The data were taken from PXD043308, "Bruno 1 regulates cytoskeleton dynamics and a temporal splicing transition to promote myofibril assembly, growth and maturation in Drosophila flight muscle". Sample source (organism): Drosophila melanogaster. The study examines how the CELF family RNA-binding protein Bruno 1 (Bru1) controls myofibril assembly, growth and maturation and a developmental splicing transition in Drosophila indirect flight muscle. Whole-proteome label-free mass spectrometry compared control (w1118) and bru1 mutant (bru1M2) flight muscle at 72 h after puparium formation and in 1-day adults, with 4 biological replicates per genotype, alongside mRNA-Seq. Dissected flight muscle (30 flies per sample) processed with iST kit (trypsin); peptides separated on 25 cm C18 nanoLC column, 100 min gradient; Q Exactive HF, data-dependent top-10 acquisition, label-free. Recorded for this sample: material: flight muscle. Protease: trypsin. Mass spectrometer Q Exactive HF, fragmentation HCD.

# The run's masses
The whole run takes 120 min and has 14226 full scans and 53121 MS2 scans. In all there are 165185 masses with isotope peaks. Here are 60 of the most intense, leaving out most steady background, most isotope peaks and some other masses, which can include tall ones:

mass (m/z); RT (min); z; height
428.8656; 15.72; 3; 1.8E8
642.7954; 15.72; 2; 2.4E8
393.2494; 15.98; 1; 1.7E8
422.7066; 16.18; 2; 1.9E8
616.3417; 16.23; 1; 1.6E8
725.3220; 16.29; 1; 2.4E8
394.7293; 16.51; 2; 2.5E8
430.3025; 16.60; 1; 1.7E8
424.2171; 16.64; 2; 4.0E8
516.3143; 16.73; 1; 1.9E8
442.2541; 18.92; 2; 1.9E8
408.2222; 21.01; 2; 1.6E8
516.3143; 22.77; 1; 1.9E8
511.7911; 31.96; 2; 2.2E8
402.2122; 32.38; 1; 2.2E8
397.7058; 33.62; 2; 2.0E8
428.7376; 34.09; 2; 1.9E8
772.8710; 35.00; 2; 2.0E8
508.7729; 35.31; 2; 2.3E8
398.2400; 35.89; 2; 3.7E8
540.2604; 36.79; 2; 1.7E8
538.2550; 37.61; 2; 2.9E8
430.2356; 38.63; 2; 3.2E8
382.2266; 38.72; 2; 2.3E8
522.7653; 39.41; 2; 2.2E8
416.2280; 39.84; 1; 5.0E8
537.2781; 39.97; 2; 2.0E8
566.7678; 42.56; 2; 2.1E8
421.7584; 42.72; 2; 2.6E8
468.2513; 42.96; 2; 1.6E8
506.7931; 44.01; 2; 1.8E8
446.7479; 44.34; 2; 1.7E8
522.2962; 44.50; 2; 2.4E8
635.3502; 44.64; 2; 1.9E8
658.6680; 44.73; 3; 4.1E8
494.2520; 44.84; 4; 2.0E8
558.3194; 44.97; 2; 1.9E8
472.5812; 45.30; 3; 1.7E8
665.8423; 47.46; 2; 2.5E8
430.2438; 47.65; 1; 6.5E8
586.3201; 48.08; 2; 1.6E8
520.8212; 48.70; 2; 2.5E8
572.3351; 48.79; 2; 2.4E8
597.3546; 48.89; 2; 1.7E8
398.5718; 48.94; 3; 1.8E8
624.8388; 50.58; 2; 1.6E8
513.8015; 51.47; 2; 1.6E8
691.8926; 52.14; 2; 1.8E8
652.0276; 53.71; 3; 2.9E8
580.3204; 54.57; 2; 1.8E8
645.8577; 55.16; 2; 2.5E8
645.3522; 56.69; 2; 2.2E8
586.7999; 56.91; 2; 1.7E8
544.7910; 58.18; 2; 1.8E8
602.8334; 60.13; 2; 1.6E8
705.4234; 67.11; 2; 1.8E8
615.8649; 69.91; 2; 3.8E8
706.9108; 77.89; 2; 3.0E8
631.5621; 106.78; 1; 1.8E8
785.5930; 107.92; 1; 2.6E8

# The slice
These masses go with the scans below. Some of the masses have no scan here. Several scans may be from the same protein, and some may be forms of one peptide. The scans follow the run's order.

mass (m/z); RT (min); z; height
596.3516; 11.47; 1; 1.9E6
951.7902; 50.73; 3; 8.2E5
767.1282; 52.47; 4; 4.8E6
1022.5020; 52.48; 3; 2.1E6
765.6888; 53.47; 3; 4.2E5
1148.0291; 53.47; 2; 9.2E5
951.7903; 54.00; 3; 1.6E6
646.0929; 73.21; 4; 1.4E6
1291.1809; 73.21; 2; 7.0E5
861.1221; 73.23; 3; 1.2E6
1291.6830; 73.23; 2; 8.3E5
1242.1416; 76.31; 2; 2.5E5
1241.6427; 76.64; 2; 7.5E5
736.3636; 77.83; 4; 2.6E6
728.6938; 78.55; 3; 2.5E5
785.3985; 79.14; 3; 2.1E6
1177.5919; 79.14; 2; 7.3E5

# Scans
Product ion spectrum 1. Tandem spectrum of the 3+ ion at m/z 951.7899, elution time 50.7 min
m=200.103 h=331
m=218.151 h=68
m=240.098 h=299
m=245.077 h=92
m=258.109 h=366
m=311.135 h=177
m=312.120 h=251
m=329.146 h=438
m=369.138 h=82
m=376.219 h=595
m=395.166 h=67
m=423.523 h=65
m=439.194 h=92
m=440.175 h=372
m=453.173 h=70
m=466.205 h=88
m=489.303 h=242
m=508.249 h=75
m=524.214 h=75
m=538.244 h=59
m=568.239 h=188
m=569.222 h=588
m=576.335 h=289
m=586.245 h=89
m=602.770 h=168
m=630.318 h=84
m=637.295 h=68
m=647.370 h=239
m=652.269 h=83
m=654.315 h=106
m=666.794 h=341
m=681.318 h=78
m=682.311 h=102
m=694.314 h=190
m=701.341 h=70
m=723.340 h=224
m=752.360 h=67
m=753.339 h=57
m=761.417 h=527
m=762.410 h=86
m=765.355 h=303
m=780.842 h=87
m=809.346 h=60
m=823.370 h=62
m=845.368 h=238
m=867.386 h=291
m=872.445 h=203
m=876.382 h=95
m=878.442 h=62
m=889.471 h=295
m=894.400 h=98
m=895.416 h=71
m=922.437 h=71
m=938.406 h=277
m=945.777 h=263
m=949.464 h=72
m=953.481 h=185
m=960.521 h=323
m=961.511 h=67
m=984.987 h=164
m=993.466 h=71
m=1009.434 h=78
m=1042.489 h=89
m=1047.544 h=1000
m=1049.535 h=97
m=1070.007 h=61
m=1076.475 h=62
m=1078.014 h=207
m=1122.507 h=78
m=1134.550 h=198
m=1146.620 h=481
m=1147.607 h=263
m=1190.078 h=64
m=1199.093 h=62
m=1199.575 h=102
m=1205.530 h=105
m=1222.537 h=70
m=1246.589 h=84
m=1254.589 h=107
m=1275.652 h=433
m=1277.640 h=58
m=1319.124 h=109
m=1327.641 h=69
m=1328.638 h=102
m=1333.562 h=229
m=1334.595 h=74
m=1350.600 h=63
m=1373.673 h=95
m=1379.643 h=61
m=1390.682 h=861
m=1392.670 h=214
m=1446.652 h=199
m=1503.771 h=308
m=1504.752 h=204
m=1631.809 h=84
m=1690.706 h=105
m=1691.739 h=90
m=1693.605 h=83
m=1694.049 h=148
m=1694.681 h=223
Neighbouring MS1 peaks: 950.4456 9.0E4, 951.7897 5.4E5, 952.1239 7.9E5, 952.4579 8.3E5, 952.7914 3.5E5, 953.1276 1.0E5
Call: QAEQELADAHEQLN[+0.9840]EVSAQNASISAAK
Confidence in the match: 0.98
From: Myosin heavy chain, muscle (Mhc, P05661)
Peak identities: b_2 200.103; y_2 218.151; int EQ-H2O 240.098; int N[+0.9840]E 245.077; int EQ 258.109; b_3-H2O 311.135; b_3-NH3 312.120; b_3 329.146; y_4 376.219; int HEQ 395.166; b_4-H2O 439.194; b_4-NH3 440.175; int DAHE 453.173; int AHEQ 466.205; y_5 489.303; int HEQL 508.249; b_10-H2O^2 538.244; b_5-H2O 568.239; b_5-NH3 569.222; y_6 576.335; b_5 586.245; b_11-H2O^2 602.770; y_7 647.370; b_12-H2O^2 666.794; b_6-H2O 681.318; b_6-NH3 682.311; b_13-H2O^2 723.340; b_7-H2O 752.360; b_7-NH3 753.339; y_8 761.417; b_14-H2O^2 780.842; b_15-H2O^2 845.368; b_8-H2O 867.386; y_9-NH3 872.445; y_9 889.471; b_9-H2O 938.406; p-H2O^3 945.777; y_18^2 949.464; y_10 960.521; y_19^2 984.987; y_20^2 1042.489; y_11 1047.544; b_10-NH3 1076.475; y_21^2 1078.014; y_22^2 1134.550; y_12 1146.620; y_23-H2O^2 1190.078; y_23^2 1199.093; b_11-NH3 1205.530; b_11 1222.537; y_24-NH3^2 1254.589; y_13 1275.652; y_25-NH3^2 1319.124; y_25^2 1327.641; b_12-NH3 1333.562; b_12 1350.600; y_14-NH3 1373.673; y_14 1390.682; b_13-NH3 1446.652; y_15 1503.771; y_16 1631.809; b_15-NH3 1690.706

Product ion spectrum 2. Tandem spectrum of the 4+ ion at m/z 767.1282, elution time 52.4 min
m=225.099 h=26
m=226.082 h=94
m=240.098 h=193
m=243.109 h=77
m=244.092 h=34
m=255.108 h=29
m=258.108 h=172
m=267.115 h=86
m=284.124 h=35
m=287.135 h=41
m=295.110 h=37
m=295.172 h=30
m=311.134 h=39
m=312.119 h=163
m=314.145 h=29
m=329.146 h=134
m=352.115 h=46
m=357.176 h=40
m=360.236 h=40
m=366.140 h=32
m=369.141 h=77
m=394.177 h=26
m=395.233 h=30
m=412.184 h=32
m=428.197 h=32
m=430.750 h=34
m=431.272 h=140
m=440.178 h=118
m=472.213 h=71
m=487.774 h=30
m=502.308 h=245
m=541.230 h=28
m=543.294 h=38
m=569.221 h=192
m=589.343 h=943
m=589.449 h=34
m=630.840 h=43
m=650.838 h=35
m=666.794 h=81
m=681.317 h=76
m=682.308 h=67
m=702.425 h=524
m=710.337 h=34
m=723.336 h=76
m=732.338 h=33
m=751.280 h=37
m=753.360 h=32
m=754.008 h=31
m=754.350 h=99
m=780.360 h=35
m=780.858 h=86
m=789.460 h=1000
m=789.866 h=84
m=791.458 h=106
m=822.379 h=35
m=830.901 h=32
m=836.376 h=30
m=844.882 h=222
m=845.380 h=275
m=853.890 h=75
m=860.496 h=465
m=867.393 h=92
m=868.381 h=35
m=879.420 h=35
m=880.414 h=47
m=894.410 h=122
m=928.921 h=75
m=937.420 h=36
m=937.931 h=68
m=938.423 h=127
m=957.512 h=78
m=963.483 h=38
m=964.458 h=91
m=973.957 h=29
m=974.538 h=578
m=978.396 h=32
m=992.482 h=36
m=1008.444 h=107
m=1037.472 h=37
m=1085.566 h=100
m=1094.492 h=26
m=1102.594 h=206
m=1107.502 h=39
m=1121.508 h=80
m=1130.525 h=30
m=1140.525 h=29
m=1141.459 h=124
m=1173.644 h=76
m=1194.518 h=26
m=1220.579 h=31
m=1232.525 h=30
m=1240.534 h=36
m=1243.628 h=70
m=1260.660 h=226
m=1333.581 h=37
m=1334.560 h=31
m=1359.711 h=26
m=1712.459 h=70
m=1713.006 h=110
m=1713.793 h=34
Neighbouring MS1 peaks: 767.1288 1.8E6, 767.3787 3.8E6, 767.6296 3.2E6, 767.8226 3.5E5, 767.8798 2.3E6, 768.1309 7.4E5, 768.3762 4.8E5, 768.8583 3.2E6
Call: QAEQELADAHEQLNEVSAQNASISAAK[+57.0215]R
Confidence in the match: 0.85
From: Myosin heavy chain, muscle (Mhc, P05661)
Peak identities: int NE-H2O 226.082; int EQ-H2O 240.098; int QN 243.109; int NE 244.092; int EQ 258.108; int SAQ 287.135; y_5^2 295.172; b_3-H2O 311.134; b_3-NH3 312.119; int AQN 314.145; b_3 329.146; int LNE 357.176; y_2 360.236; y_7^2 395.233; y_8^2 430.750; y_3 431.272; b_4-NH3 440.178; y_9^2 487.774; y_4 502.308; y_10-NH3^2 543.294; b_5-NH3 569.221; y_5 589.343; y_12^2 630.840; b_12-H2O^2 666.794; b_6-H2O 681.317; b_6-NH3 682.308; y_6 702.425; b_13-H2O^2 723.336; b_13^2 732.338; b_14-H2O^2 780.360; b_14-NH3^2 780.858; y_7 789.460; b_15-H2O^2 844.882; b_15-NH3^2 845.380; b_15^2 853.890; y_8 860.496; b_8-H2O 867.393; b_8-NH3 868.381; b_16-H2O^2 894.410; b_17-H2O^2 937.931; b_9-H2O 938.423; y_9-NH3 957.512; b_27^3 964.458; b_18-NH3^2 973.957; y_9 974.538; b_19-H2O^2 1037.472; y_10-NH3 1085.566; b_20-H2O^2 1094.492; y_10 1102.594; b_21-NH3^2 1130.525; y_11 1173.644; y_12-NH3 1243.628; y_12 1260.660; b_12-NH3 1333.581; y_13 1359.711

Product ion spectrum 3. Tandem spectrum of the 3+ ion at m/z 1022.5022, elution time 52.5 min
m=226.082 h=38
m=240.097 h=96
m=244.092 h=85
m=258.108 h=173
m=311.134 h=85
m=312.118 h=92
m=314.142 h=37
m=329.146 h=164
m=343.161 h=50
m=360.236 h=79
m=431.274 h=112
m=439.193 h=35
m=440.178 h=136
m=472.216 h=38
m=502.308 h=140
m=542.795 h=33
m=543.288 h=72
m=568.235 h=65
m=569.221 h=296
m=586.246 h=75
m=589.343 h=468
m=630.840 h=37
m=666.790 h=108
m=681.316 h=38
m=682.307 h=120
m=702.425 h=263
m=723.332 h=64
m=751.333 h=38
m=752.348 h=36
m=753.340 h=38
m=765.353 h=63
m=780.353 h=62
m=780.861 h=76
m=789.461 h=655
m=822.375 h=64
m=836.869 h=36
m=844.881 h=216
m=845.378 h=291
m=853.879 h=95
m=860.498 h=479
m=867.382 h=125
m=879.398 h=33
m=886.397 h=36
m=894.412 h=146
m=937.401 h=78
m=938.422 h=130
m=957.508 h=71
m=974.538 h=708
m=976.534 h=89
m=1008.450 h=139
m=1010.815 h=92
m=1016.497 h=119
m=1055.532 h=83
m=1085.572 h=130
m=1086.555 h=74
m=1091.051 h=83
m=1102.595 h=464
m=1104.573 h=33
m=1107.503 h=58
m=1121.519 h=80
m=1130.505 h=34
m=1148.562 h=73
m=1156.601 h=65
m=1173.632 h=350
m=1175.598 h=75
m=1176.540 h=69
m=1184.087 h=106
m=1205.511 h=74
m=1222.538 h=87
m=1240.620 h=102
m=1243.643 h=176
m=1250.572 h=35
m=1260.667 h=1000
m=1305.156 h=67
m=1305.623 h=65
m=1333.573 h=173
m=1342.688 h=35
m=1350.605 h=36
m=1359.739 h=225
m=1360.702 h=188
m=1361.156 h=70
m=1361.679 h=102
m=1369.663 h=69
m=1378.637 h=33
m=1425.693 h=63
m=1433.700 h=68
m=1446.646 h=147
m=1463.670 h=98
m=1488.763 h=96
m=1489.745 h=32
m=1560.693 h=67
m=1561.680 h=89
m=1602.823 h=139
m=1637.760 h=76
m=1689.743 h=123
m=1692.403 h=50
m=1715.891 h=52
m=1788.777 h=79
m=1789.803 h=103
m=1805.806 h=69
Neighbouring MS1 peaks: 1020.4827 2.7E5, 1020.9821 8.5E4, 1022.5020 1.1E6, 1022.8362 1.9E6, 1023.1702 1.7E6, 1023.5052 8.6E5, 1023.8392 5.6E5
The same neutral mass as scan 2, at another charge and at about the same time. Recurring here: that scan's y_7, y_8, y_9, y_10, y_11, y_12, y_12^2 and y_13.
Call: QAEQELADAHEQLNEVSAQNASISAAK[+57.0215]R
Confidence in the match: 0.75
From: Myosin heavy chain, muscle (Mhc, P05661), if the peptide is right
Peak identities: int NE-H2O 226.082; int EQ-H2O 240.097; int NE 244.092; int EQ 258.108; b_3-H2O 311.134; b_3-NH3 312.118; b_3 329.146; int NEV 343.161; y_2 360.236; y_3 431.274; b_4-H2O 439.193; b_4-NH3 440.178; y_4 502.308; y_10-H2O^2 542.795; y_10-NH3^2 543.288; b_5-H2O 568.235; b_5-NH3 569.221; b_5 586.246; y_5 589.343; y_12^2 630.840; b_12-H2O^2 666.790; b_6-H2O 681.316; b_6-NH3 682.307; y_6 702.425; b_13-H2O^2 723.332; b_7-H2O 752.348; b_7-NH3 753.340; b_14-H2O^2 780.353; b_14-NH3^2 780.861; y_7 789.461; b_15-H2O^2 844.881; b_15-NH3^2 845.378; b_15^2 853.879; y_8 860.498; b_8-H2O 867.382; b_16-H2O^2 894.412; b_9-H2O 938.422; y_9-NH3 957.508; y_9 974.538; p-H2O^3 1016.497; y_19^2 1055.532; y_10-NH3 1085.572; y_20^2 1091.051; y_10 1102.595; b_21-NH3^2 1130.505; y_21^2 1148.562; y_11-NH3 1156.601; y_11 1173.632; y_22^2 1184.087; b_11-NH3 1205.511; b_11 1222.538; y_23^2 1240.620; y_12-NH3 1243.643; y_12 1260.667; y_24^2 1305.156; b_12-NH3 1333.573; y_13-NH3 1342.688; b_12 1350.605; y_13 1359.739; y_26^2 1433.700; b_13-NH3 1446.646; b_13 1463.670; y_14 1488.763; b_14-NH3 1560.693; y_15 1602.823; b_15-NH3 1689.743; y_16 1715.891; b_16-NH3 1788.777; b_16 1805.806

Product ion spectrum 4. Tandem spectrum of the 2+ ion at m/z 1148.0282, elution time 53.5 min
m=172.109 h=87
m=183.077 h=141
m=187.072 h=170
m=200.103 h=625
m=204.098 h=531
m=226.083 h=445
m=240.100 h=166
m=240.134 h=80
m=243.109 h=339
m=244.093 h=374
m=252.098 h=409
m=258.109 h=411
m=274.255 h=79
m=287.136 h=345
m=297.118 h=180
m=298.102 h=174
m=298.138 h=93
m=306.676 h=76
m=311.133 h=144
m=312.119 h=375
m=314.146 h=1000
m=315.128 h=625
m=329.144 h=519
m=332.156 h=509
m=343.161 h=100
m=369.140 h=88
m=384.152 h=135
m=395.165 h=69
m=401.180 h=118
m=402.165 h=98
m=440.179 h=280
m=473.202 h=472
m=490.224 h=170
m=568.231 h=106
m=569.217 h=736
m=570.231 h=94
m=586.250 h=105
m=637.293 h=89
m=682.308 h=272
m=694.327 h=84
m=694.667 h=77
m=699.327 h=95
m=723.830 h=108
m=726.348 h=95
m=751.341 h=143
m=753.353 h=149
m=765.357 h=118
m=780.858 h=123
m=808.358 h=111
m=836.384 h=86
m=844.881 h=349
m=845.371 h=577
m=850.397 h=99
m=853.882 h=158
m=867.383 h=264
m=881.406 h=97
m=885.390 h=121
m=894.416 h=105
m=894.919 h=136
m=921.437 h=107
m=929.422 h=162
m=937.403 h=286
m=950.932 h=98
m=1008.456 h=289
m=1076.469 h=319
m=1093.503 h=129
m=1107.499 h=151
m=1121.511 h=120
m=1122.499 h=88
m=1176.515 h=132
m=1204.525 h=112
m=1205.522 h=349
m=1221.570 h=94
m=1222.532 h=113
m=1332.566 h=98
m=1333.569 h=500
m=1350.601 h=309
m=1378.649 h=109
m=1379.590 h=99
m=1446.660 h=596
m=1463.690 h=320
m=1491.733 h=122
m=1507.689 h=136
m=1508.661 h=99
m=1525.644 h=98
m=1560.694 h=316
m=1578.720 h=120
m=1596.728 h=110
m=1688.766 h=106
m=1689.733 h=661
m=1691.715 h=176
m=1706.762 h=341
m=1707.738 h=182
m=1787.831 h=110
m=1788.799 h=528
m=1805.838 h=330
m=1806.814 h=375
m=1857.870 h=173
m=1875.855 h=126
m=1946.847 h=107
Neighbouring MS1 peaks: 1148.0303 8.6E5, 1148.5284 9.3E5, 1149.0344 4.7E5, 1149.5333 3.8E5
Compared with scan 2, the neutral mass is about 770.44 Da lighter. Shared peaks include scan 2's b_3 and b_15^2. Shifted by that mass: scan 2's y_9 to 204.098 (y_2 here), y_10 to 332.156 (y_3 here), y_12 to 490.224 (y_5 here).
Call: QAEQELADAHEQLNEVSAQNA
Confidence in the match: 0.99
From: Myosin heavy chain, muscle (Mhc, P05661)
Peak identities: a_2 172.109; b_2-NH3 183.077; y_2-NH3 187.072; b_2 200.103; y_2 204.098; int NE-H2O 226.083; int EQ-H2O 240.100; int QN 243.109; int NE 244.093; int EQ 258.109; int SAQ 287.136; b_3-H2O 311.133; b_3-NH3 312.119; y_3-H2O 314.146; y_3-NH3 315.128; b_3 329.144; y_3 332.156; int NEV 343.161; int HEQ 395.165; int SAQN 401.180; b_4-NH3 440.179; y_5-NH3 473.202; y_5 490.224; b_5-H2O 568.231; b_5-NH3 569.217; b_5 586.250; b_6-NH3 682.308; b_6 699.327; b_13-NH3^2 723.830; b_7-NH3 753.353; b_14-NH3^2 780.858; b_15-H2O^2 844.881; b_15-NH3^2 845.371; b_15^2 853.882; b_8-H2O 867.383; b_8 885.390; b_16-H2O^2 894.416; b_16-NH3^2 894.919; b_10-NH3 1076.469; b_10 1093.503; b_11-H2O 1204.525; b_11-NH3 1205.522; b_11 1222.532; b_12-H2O 1332.566; b_12-NH3 1333.569; b_12 1350.601; b_13-NH3 1446.660; b_13 1463.690; y_14-H2O 1507.689; y_14-NH3 1508.661; b_14-NH3 1560.694; y_15-H2O 1578.720; y_15 1596.728; b_15-H2O 1688.766; b_15-NH3 1689.733; b_15 1706.762; b_16-H2O 1787.831; b_16-NH3 1788.799; b_16 1805.838; b_17-NH3 1875.855; b_18-NH3 1946.847

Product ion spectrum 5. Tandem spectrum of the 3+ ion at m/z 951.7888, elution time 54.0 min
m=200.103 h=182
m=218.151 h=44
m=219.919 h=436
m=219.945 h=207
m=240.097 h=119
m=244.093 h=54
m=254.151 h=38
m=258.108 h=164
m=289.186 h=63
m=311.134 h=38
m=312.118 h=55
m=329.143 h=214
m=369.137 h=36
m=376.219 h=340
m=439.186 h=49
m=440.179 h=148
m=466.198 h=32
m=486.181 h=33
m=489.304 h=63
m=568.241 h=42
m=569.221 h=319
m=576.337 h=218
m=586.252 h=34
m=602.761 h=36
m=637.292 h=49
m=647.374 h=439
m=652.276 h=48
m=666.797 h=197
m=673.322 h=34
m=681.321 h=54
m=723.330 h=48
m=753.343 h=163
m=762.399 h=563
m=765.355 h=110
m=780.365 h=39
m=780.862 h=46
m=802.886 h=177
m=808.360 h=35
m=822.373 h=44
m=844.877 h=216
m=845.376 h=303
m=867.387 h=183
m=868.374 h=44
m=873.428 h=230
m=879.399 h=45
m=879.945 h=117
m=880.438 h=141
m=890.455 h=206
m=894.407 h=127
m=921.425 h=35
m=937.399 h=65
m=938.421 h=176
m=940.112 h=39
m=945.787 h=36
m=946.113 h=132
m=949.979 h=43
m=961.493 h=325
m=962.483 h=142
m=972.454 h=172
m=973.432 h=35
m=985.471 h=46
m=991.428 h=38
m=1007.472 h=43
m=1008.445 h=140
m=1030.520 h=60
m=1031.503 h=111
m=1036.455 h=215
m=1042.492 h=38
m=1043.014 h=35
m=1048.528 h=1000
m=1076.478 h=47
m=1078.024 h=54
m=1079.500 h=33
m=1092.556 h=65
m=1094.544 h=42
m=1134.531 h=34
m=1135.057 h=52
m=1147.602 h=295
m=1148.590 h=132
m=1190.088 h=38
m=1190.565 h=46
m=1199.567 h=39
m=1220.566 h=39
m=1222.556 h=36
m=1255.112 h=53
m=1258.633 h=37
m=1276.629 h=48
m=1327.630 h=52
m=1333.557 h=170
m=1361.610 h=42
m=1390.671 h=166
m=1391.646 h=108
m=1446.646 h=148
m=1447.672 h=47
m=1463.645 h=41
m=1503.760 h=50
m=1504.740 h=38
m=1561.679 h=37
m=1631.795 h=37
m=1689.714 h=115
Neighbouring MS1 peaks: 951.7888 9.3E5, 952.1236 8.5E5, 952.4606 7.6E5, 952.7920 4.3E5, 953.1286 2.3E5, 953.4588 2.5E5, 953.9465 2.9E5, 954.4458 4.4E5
Same precursor as scan 1, but 3 min later. A modification may sit on another residue here, which would move the fragments between the two sites. Shared peaks include that scan's y_6, y_7, y_14, y_15, y_16, y_20^2, y_21^2 and y_25^2.
Call: QAEQELADAHEQLNEVSAQN[+0.9840]ASISAAK
Confidence in the match: 0.99
From: Myosin heavy chain, muscle (Mhc, P05661)
Peak identities: b_2 200.103; y_2 218.151; int EQ-H2O 240.097; int NE 244.093; int EQ 258.108; y_3 289.186; b_3-H2O 311.134; b_3-NH3 312.118; b_3 329.143; y_4 376.219; b_4-H2O 439.186; b_4-NH3 440.179; y_5 489.304; b_5-H2O 568.241; b_5-NH3 569.221; y_6 576.337; b_5 586.252; b_11-H2O^2 602.761; y_7 647.374; b_12-H2O^2 666.797; b_6-H2O 681.321; b_13-H2O^2 723.330; b_7-NH3 753.343; y_8 762.399; b_14-H2O^2 780.365; b_14-NH3^2 780.862; b_15-H2O^2 844.877; b_15-NH3^2 845.376; b_8-H2O 867.387; b_8-NH3 868.374; y_9-NH3 873.428; y_9 890.455; b_16-H2O^2 894.407; b_9-H2O 938.421; p-H2O^3 945.787; p-NH3^3 946.113; y_10 961.493; b_18-H2O^2 973.432; y_11-H2O 1030.520; y_11-NH3 1031.503; y_20^2 1042.492; y_11 1048.528; b_10-NH3 1076.478; y_21^2 1078.024; y_12 1147.602; y_23-H2O^2 1190.088; y_23-NH3^2 1190.565; b_11 1222.556; y_13-H2O 1258.633; y_13 1276.629; y_25^2 1327.630; b_12-NH3 1333.557; y_14 1390.671; b_13-NH3 1446.646; y_15 1503.760; y_16 1631.795; b_15-NH3 1689.714

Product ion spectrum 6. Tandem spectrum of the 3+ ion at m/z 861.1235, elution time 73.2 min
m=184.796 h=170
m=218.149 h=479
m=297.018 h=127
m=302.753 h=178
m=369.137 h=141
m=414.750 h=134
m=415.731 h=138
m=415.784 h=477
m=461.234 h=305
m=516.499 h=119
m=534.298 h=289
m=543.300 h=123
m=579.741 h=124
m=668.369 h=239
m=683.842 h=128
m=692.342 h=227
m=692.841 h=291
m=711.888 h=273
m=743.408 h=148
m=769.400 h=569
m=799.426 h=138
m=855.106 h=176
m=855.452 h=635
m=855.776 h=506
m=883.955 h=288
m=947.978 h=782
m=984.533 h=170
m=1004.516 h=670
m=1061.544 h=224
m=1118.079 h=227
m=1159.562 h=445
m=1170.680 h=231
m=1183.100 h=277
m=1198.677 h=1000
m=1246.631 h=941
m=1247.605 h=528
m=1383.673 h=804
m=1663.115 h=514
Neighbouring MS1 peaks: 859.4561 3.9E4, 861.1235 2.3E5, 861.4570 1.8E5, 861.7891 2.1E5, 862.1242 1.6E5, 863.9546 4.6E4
Call: RKLESELQTLHSDLDELLNEAK
Confidence in the match: 0.99
From: Myosin heavy chain, muscle (Mhc, P05661)
Peak identities: y_2 218.149; y_4 461.234; b_9-H2O^2 534.298; b_9^2 543.300; b_11^2 668.369; y_12^2 692.342; y_12^2+i 692.841; b_12^2 711.888; b_6 743.408; b_13^2 769.400; y_7-NH3 799.426; p-H2O^3 855.106; p-NH3^3 855.452; b_16^2 947.978; b_8 984.533; b_17^2 1004.516; b_19^2 1118.079; a_10 1170.680; b_10 1198.677; y_12 1383.673

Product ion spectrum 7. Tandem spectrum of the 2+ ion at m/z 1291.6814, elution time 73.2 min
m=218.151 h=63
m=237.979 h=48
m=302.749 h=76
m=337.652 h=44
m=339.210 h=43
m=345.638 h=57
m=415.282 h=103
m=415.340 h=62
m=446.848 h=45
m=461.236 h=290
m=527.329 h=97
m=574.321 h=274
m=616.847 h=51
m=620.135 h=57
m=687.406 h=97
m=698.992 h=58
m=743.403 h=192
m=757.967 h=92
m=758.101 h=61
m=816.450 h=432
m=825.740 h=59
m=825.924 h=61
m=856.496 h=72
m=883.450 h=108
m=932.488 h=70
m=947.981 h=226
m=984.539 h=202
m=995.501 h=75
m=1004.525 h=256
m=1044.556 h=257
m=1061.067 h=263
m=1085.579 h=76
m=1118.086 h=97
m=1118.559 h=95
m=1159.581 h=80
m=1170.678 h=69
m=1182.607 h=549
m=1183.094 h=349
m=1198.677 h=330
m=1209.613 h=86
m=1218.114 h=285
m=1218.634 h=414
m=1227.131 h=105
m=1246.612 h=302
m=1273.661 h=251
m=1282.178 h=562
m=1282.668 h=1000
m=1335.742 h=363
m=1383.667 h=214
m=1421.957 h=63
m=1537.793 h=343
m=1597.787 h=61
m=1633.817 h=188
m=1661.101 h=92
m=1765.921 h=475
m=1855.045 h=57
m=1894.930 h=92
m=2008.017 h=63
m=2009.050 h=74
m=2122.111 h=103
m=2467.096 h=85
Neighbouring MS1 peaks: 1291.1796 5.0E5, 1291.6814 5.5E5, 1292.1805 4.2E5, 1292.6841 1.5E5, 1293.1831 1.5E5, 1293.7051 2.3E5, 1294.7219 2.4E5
Call: RKLESELQTLHSDLDELLNEAK via the M+1 peak
Confidence in the match: 0.99
From: Myosin heavy chain, muscle (Mhc, P05661)
Peak identities: y_2 218.151; y_4 461.236; b_4 527.329; y_5 574.321; y_6 687.406; b_6 743.403; y_7 816.450; b_7 856.496; b_15^2 883.450; b_16^2 947.981; b_8 984.539; b_17-H2O^2 995.501; b_17^2 1004.525; y_9 1044.556; b_18^2 1061.067; b_9 1085.579; b_19^2 1118.086; y_10 1159.581; a_10 1170.678; b_20^2 1182.607; b_10 1198.677; b_21-NH3^2 1209.613; b_21^2 1218.114; y_11 1246.612; p-H2O^2 1282.178; p-NH3^2 1282.668; b_11 1335.742; y_12 1383.667; b_13 1537.793; y_14 1597.787; b_15 1765.921; b_16 1894.930; b_17 2008.017

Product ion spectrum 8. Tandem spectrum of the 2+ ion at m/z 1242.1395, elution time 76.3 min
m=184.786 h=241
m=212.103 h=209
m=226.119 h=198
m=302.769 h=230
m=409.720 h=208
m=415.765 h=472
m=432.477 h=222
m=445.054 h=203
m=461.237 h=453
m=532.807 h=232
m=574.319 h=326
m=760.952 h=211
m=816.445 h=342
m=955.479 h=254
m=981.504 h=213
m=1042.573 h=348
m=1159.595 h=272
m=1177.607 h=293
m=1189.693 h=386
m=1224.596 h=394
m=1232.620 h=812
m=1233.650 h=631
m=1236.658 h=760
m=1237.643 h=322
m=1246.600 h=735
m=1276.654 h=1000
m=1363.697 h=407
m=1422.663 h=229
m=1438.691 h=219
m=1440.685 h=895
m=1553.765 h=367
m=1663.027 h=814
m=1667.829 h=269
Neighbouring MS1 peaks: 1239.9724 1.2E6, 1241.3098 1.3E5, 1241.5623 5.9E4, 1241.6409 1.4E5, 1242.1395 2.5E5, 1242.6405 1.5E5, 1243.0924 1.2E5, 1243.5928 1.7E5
Call: K[+58.0055]LESELQTLHSDLDELLNEAK
Confidence in the match: 0.30
From: Myosin heavy chain, muscle (Mhc, P05661), if the peptide is right
Peak identities: y_4 461.237; y_5 574.319; y_7 816.445; b_16^2 955.479; y_10 1159.595; b_10 1237.643; y_11 1246.600; b_12-NH3 1422.663; b_14 1667.829

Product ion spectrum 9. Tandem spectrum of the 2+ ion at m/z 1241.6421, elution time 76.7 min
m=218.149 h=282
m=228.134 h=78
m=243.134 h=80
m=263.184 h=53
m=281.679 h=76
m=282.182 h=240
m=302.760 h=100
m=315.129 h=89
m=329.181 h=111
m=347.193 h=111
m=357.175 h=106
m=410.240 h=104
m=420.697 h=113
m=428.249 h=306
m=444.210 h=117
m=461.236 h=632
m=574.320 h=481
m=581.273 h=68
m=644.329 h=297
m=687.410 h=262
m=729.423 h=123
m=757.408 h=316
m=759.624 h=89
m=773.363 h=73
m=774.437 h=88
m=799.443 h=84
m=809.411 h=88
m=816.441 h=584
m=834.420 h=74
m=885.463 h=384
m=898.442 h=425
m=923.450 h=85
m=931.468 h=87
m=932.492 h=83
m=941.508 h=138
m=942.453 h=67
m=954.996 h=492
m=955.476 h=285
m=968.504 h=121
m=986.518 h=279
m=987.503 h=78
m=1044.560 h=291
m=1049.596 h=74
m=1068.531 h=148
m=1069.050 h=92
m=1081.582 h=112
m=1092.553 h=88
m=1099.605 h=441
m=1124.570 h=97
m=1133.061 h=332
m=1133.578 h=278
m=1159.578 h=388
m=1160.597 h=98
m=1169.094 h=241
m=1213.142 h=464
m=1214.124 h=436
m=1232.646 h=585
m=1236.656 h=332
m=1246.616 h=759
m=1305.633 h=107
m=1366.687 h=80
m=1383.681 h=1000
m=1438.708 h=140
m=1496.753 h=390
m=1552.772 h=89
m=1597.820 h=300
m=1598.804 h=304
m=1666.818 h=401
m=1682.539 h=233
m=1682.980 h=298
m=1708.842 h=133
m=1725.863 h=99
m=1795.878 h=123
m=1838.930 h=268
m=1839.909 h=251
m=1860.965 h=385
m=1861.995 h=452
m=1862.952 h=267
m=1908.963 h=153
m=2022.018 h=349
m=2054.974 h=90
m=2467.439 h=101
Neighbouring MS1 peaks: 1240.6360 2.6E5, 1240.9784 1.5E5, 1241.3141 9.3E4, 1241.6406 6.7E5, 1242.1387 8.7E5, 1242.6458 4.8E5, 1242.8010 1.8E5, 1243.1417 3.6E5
Compared with scan 6, the neutral mass is about 99.08 Da lighter. The peaks in common include scan 6's y_2, y_4 and y_12. Moved by the same mass, divided by the ion's charge: that scan's b_6 to 644.329 (b_5 here), b_8 to 885.463 (b_7 here), b_10 to 1099.605 (b_9 here), b_16^2 to 898.442 (b_15^2 here), b_17^2 to 954.996 (b_16^2 here).
Call: K[+57.0215]LESELQTLHSDLDELLNEAK
Confidence in the match: 0.65
Also possible: [+57.0215]-KLESELQTLHSDLDELLNEAK (0.05)
Too few site-determining ions to place the modification firmly.
From: Myosin heavy chain, muscle (Mhc, P05661), if the peptide is right
Peak identities under the best match: y_2 218.149; int LN 228.134; int LE 243.134; b_2-NH3 282.182; int NEA 315.129; y_3-H2O 329.181; y_3 347.193; int LNE 357.175; b_3-H2O 410.240; b_3 428.249; y_4-NH3 444.210; y_4 461.236; y_5 574.320; b_5 644.329; y_6 687.410; b_6 757.408; y_7 816.441; b_7 885.463; b_15^2 898.442; y_8 931.468; b_16^2 954.996; b_8-H2O 968.504; b_8 986.518; y_9 1044.560; b_18^2 1068.531; b_9-H2O 1081.582; y_19^2 1092.553; b_9 1099.605; b_19-NH3^2 1124.570; b_19^2 1133.061; y_10 1159.578; p-H2O^2 1232.646; b_10 1236.656; y_11 1246.616; y_12 1383.681; b_12 1438.708; y_13 1496.753; y_14 1597.820; b_14 1666.818; y_15-NH3 1708.842; y_15 1725.863; b_15 1795.878; y_16 1838.930; b_16 1908.963; b_17 2022.018

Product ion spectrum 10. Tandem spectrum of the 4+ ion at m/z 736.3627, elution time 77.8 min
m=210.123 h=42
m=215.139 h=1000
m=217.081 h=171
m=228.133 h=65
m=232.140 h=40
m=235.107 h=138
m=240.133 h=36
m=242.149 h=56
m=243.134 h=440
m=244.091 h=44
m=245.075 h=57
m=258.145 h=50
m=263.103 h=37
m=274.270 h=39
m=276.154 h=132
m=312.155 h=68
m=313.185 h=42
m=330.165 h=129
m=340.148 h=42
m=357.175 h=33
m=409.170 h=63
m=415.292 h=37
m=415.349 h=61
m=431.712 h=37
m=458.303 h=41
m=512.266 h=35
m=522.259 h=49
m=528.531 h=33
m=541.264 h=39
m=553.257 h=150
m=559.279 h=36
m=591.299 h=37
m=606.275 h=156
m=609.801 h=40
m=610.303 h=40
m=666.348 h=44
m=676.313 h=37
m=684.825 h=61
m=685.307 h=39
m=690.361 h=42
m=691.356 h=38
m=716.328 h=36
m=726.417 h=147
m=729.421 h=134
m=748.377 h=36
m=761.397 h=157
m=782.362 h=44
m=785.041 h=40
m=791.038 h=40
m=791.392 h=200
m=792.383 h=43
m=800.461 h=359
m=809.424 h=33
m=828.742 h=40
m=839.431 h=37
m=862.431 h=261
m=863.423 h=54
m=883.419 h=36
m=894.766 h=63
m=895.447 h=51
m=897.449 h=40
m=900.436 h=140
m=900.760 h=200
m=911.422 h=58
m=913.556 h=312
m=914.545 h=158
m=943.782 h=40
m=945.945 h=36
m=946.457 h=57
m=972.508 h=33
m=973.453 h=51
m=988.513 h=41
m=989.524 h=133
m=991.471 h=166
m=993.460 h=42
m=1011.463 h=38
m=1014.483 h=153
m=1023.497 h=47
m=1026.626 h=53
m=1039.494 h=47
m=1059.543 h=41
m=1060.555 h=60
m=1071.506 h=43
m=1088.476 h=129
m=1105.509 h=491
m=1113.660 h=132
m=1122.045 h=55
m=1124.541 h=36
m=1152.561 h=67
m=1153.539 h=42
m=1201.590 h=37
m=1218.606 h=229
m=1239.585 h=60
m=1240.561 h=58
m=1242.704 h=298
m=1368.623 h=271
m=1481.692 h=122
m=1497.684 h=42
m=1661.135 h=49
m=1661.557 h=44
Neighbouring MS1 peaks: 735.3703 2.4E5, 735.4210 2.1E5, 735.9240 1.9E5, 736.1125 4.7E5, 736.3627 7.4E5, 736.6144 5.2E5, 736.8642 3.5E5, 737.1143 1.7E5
Call: LESELQTLHSDLDELLNEAK[+58.0055]NSEEK
Confidence in the match: 0.75
From: Myosin heavy chain, muscle (Mhc, P05661), if the peptide is right
Peak identities: a_2 215.139; b_2 243.134; y_2-H2O 258.145; y_2 276.154; b_3-H2O 312.155; b_3 330.165; int LNE 357.175; y_5 606.275; y_10^2 610.303; y_20^3 791.038; y_6 792.383; y_21^3 828.742; b_15^2 862.431; y_7 863.423; b_8-NH3 897.449; y_23^3 900.760; y_24^3 943.782; y_16^2 946.457; y_18^2 1071.506; y_9-H2O 1088.476; y_19^2 1122.045; y_10-H2O 1201.590; b_13 1481.692

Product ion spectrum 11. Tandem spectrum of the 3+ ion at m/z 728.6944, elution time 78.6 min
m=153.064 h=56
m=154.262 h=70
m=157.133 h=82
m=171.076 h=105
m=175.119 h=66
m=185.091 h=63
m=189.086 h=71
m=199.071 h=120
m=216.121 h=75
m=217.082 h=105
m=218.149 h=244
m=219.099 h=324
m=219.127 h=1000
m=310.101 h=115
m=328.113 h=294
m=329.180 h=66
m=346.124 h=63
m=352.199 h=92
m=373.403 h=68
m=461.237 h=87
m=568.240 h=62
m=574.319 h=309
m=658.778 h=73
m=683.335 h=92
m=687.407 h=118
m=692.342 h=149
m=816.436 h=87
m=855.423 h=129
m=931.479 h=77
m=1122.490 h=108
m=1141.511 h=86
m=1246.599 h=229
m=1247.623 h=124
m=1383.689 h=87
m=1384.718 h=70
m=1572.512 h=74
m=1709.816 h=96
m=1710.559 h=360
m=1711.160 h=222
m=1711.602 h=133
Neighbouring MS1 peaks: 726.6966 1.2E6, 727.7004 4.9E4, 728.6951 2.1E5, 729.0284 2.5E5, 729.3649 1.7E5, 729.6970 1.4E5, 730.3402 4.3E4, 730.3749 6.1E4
Relative to scan 6, the neutral mass is about 397.29 Da lighter. Recurring here: that scan's y_2, y_4, y_12 and y_12^2. Shifted by that mass: scan 6's b_6 to 346.124 (b_3 here).
Call: ESELQTLHSDLDELLNEAK
Confidence in the match: 0.99
From: Myosin heavy chain, muscle (Mhc, P05661)
Peak identities: a_2 189.086; b_2-H2O 199.071; b_2 217.082; y_2 218.149; b_3-H2O 328.113; y_3-H2O 329.180; b_3 346.124; int TLH 352.199; y_4 461.237; y_5 574.319; y_12-H2O^2 683.335; y_6 687.407; y_12^2 692.342; y_7 816.436; y_8 931.479; b_10-H2O 1122.490; y_11 1246.599; y_12 1383.689

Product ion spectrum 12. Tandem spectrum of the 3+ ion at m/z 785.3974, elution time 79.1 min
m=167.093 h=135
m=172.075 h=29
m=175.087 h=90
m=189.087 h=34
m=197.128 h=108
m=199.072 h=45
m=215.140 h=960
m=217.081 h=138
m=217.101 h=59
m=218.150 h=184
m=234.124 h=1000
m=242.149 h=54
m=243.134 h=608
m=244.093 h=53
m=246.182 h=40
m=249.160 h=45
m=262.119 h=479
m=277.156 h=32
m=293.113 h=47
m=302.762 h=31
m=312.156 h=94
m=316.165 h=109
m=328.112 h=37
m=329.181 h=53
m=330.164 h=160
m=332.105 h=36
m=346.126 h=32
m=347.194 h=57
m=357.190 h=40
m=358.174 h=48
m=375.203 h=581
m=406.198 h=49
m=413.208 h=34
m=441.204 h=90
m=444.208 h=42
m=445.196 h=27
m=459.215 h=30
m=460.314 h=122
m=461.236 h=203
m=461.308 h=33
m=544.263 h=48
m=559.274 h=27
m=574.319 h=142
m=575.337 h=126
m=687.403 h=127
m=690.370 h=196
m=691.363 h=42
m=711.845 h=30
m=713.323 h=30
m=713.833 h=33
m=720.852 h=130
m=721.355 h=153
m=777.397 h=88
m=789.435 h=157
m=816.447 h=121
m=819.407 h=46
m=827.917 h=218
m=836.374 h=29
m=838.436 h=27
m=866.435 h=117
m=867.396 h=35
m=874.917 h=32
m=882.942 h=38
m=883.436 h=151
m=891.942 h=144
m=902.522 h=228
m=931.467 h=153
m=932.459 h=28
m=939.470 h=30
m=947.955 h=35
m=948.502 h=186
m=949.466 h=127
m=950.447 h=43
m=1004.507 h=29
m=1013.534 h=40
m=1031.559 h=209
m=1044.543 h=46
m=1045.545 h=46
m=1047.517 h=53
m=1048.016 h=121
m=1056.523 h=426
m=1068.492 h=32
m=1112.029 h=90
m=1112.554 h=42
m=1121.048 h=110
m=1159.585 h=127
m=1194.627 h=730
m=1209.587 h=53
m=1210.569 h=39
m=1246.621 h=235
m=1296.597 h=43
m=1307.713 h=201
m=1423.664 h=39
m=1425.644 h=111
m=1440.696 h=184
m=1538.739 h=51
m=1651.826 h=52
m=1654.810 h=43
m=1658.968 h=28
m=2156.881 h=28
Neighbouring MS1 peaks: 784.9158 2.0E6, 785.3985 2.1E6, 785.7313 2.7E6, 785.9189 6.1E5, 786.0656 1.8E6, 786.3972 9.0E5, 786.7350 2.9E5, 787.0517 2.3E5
Compared with scan 11, this peptide measures about 170.11 Da heavier. Shared peaks include that scan's y_2, y_4, y_5, y_6, y_7, y_8 and y_11. Shifted by that mass, divided by the ion's charge: that scan's y_12^2 to 777.397 (y_13^2 here).
Call: LESELQTLH[+57.0215]SDLDELLNEAK
Confidence in the match: 0.90
From: Myosin heavy chain, muscle (Mhc, P05661)
Peak identities: int ES-CO 189.087; int ES-H2O 199.072; a_2 215.140; int ES 217.081; y_2 218.150; int LQ 242.149; b_2 243.134; int NE 244.093; b_3-H2O 312.156; int ESE-H2O 328.112; y_3-H2O 329.181; b_3 330.164; int ESE 346.126; y_3 347.194; b_4-H2O 441.204; y_4-NH3 444.208; b_4 459.215; y_4 461.236; y_5 574.319; y_6 687.403; y_12-H2O^2 711.845; y_12^2 720.852; y_12^2+i 721.355; y_13^2 777.397; y_7 816.447; y_14-NH3^2 819.407; y_14^2 827.917; y_15-H2O^2 882.942; y_15-NH3^2 883.436; y_15^2 891.942; y_8 931.467; y_16-H2O^2 939.470; y_16^2 948.502; b_17^2 1004.507; y_9 1044.543; y_9+i 1045.545; y_18-H2O^2 1047.517; y_18-NH3^2 1048.016; y_18^2 1056.523; y_19-H2O^2 1112.029; y_19-NH3^2 1112.554; y_19^2 1121.048; y_10 1159.585; y_11 1246.621; y_12-NH3 1423.664; y_12 1440.696; b_13 1538.739; y_14 1654.810

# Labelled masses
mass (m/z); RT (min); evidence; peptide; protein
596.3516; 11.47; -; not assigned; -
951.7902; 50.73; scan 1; QAEQELADAHEQLN[+0.9840]EVSAQNASISAAK; Mhc
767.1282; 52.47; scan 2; QAEQELADAHEQLNEVSAQNASISAAK[+57.0215]R; Mhc
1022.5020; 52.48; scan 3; QAEQELADAHEQLNEVSAQNASISAAK[+57.0215]R (uncertain); Mhc, if the peptide is right
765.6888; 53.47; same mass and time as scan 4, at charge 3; QAEQELADAHEQLNEVSAQNA; Mhc
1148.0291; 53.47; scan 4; QAEQELADAHEQLNEVSAQNA; Mhc
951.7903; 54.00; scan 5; QAEQELADAHEQLNEVSAQN[+0.9840]ASISAAK; Mhc
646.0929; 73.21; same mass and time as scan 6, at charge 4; RKLESELQTLHSDLDELLNEAK; Mhc
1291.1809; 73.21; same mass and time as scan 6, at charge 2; RKLESELQTLHSDLDELLNEAK; Mhc
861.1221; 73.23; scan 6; RKLESELQTLHSDLDELLNEAK; Mhc
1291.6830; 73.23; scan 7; RKLESELQTLHSDLDELLNEAK via the M+1 peak; Mhc
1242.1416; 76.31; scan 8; K[+58.0055]LESELQTLHSDLDELLNEAK (only a guess); Mhc, if the peptide is right
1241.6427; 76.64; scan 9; K[+57.0215]LESELQTLHSDLDELLNEAK (uncertain); Mhc, if the peptide is right
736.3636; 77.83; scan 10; LESELQTLHSDLDELLNEAK[+58.0055]NSEEK (uncertain); Mhc, if the peptide is right
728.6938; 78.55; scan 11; ESELQTLHSDLDELLNEAK; Mhc
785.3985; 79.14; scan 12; LESELQTLH[+57.0215]SDLDELLNEAK; Mhc
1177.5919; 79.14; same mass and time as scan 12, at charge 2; LESELQTLH[+57.0215]SDLDELLNEAK; Mhc

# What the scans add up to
- Scans 1, 2, 4, 5, 6, 7, 11 and 12: 6 peptides of Myosin heavy chain, muscle (Mhc, P05661). These scans cover residues 1700-1748 of its 1962 residues. Scans 3, 8, 9 and 10 may belong here too.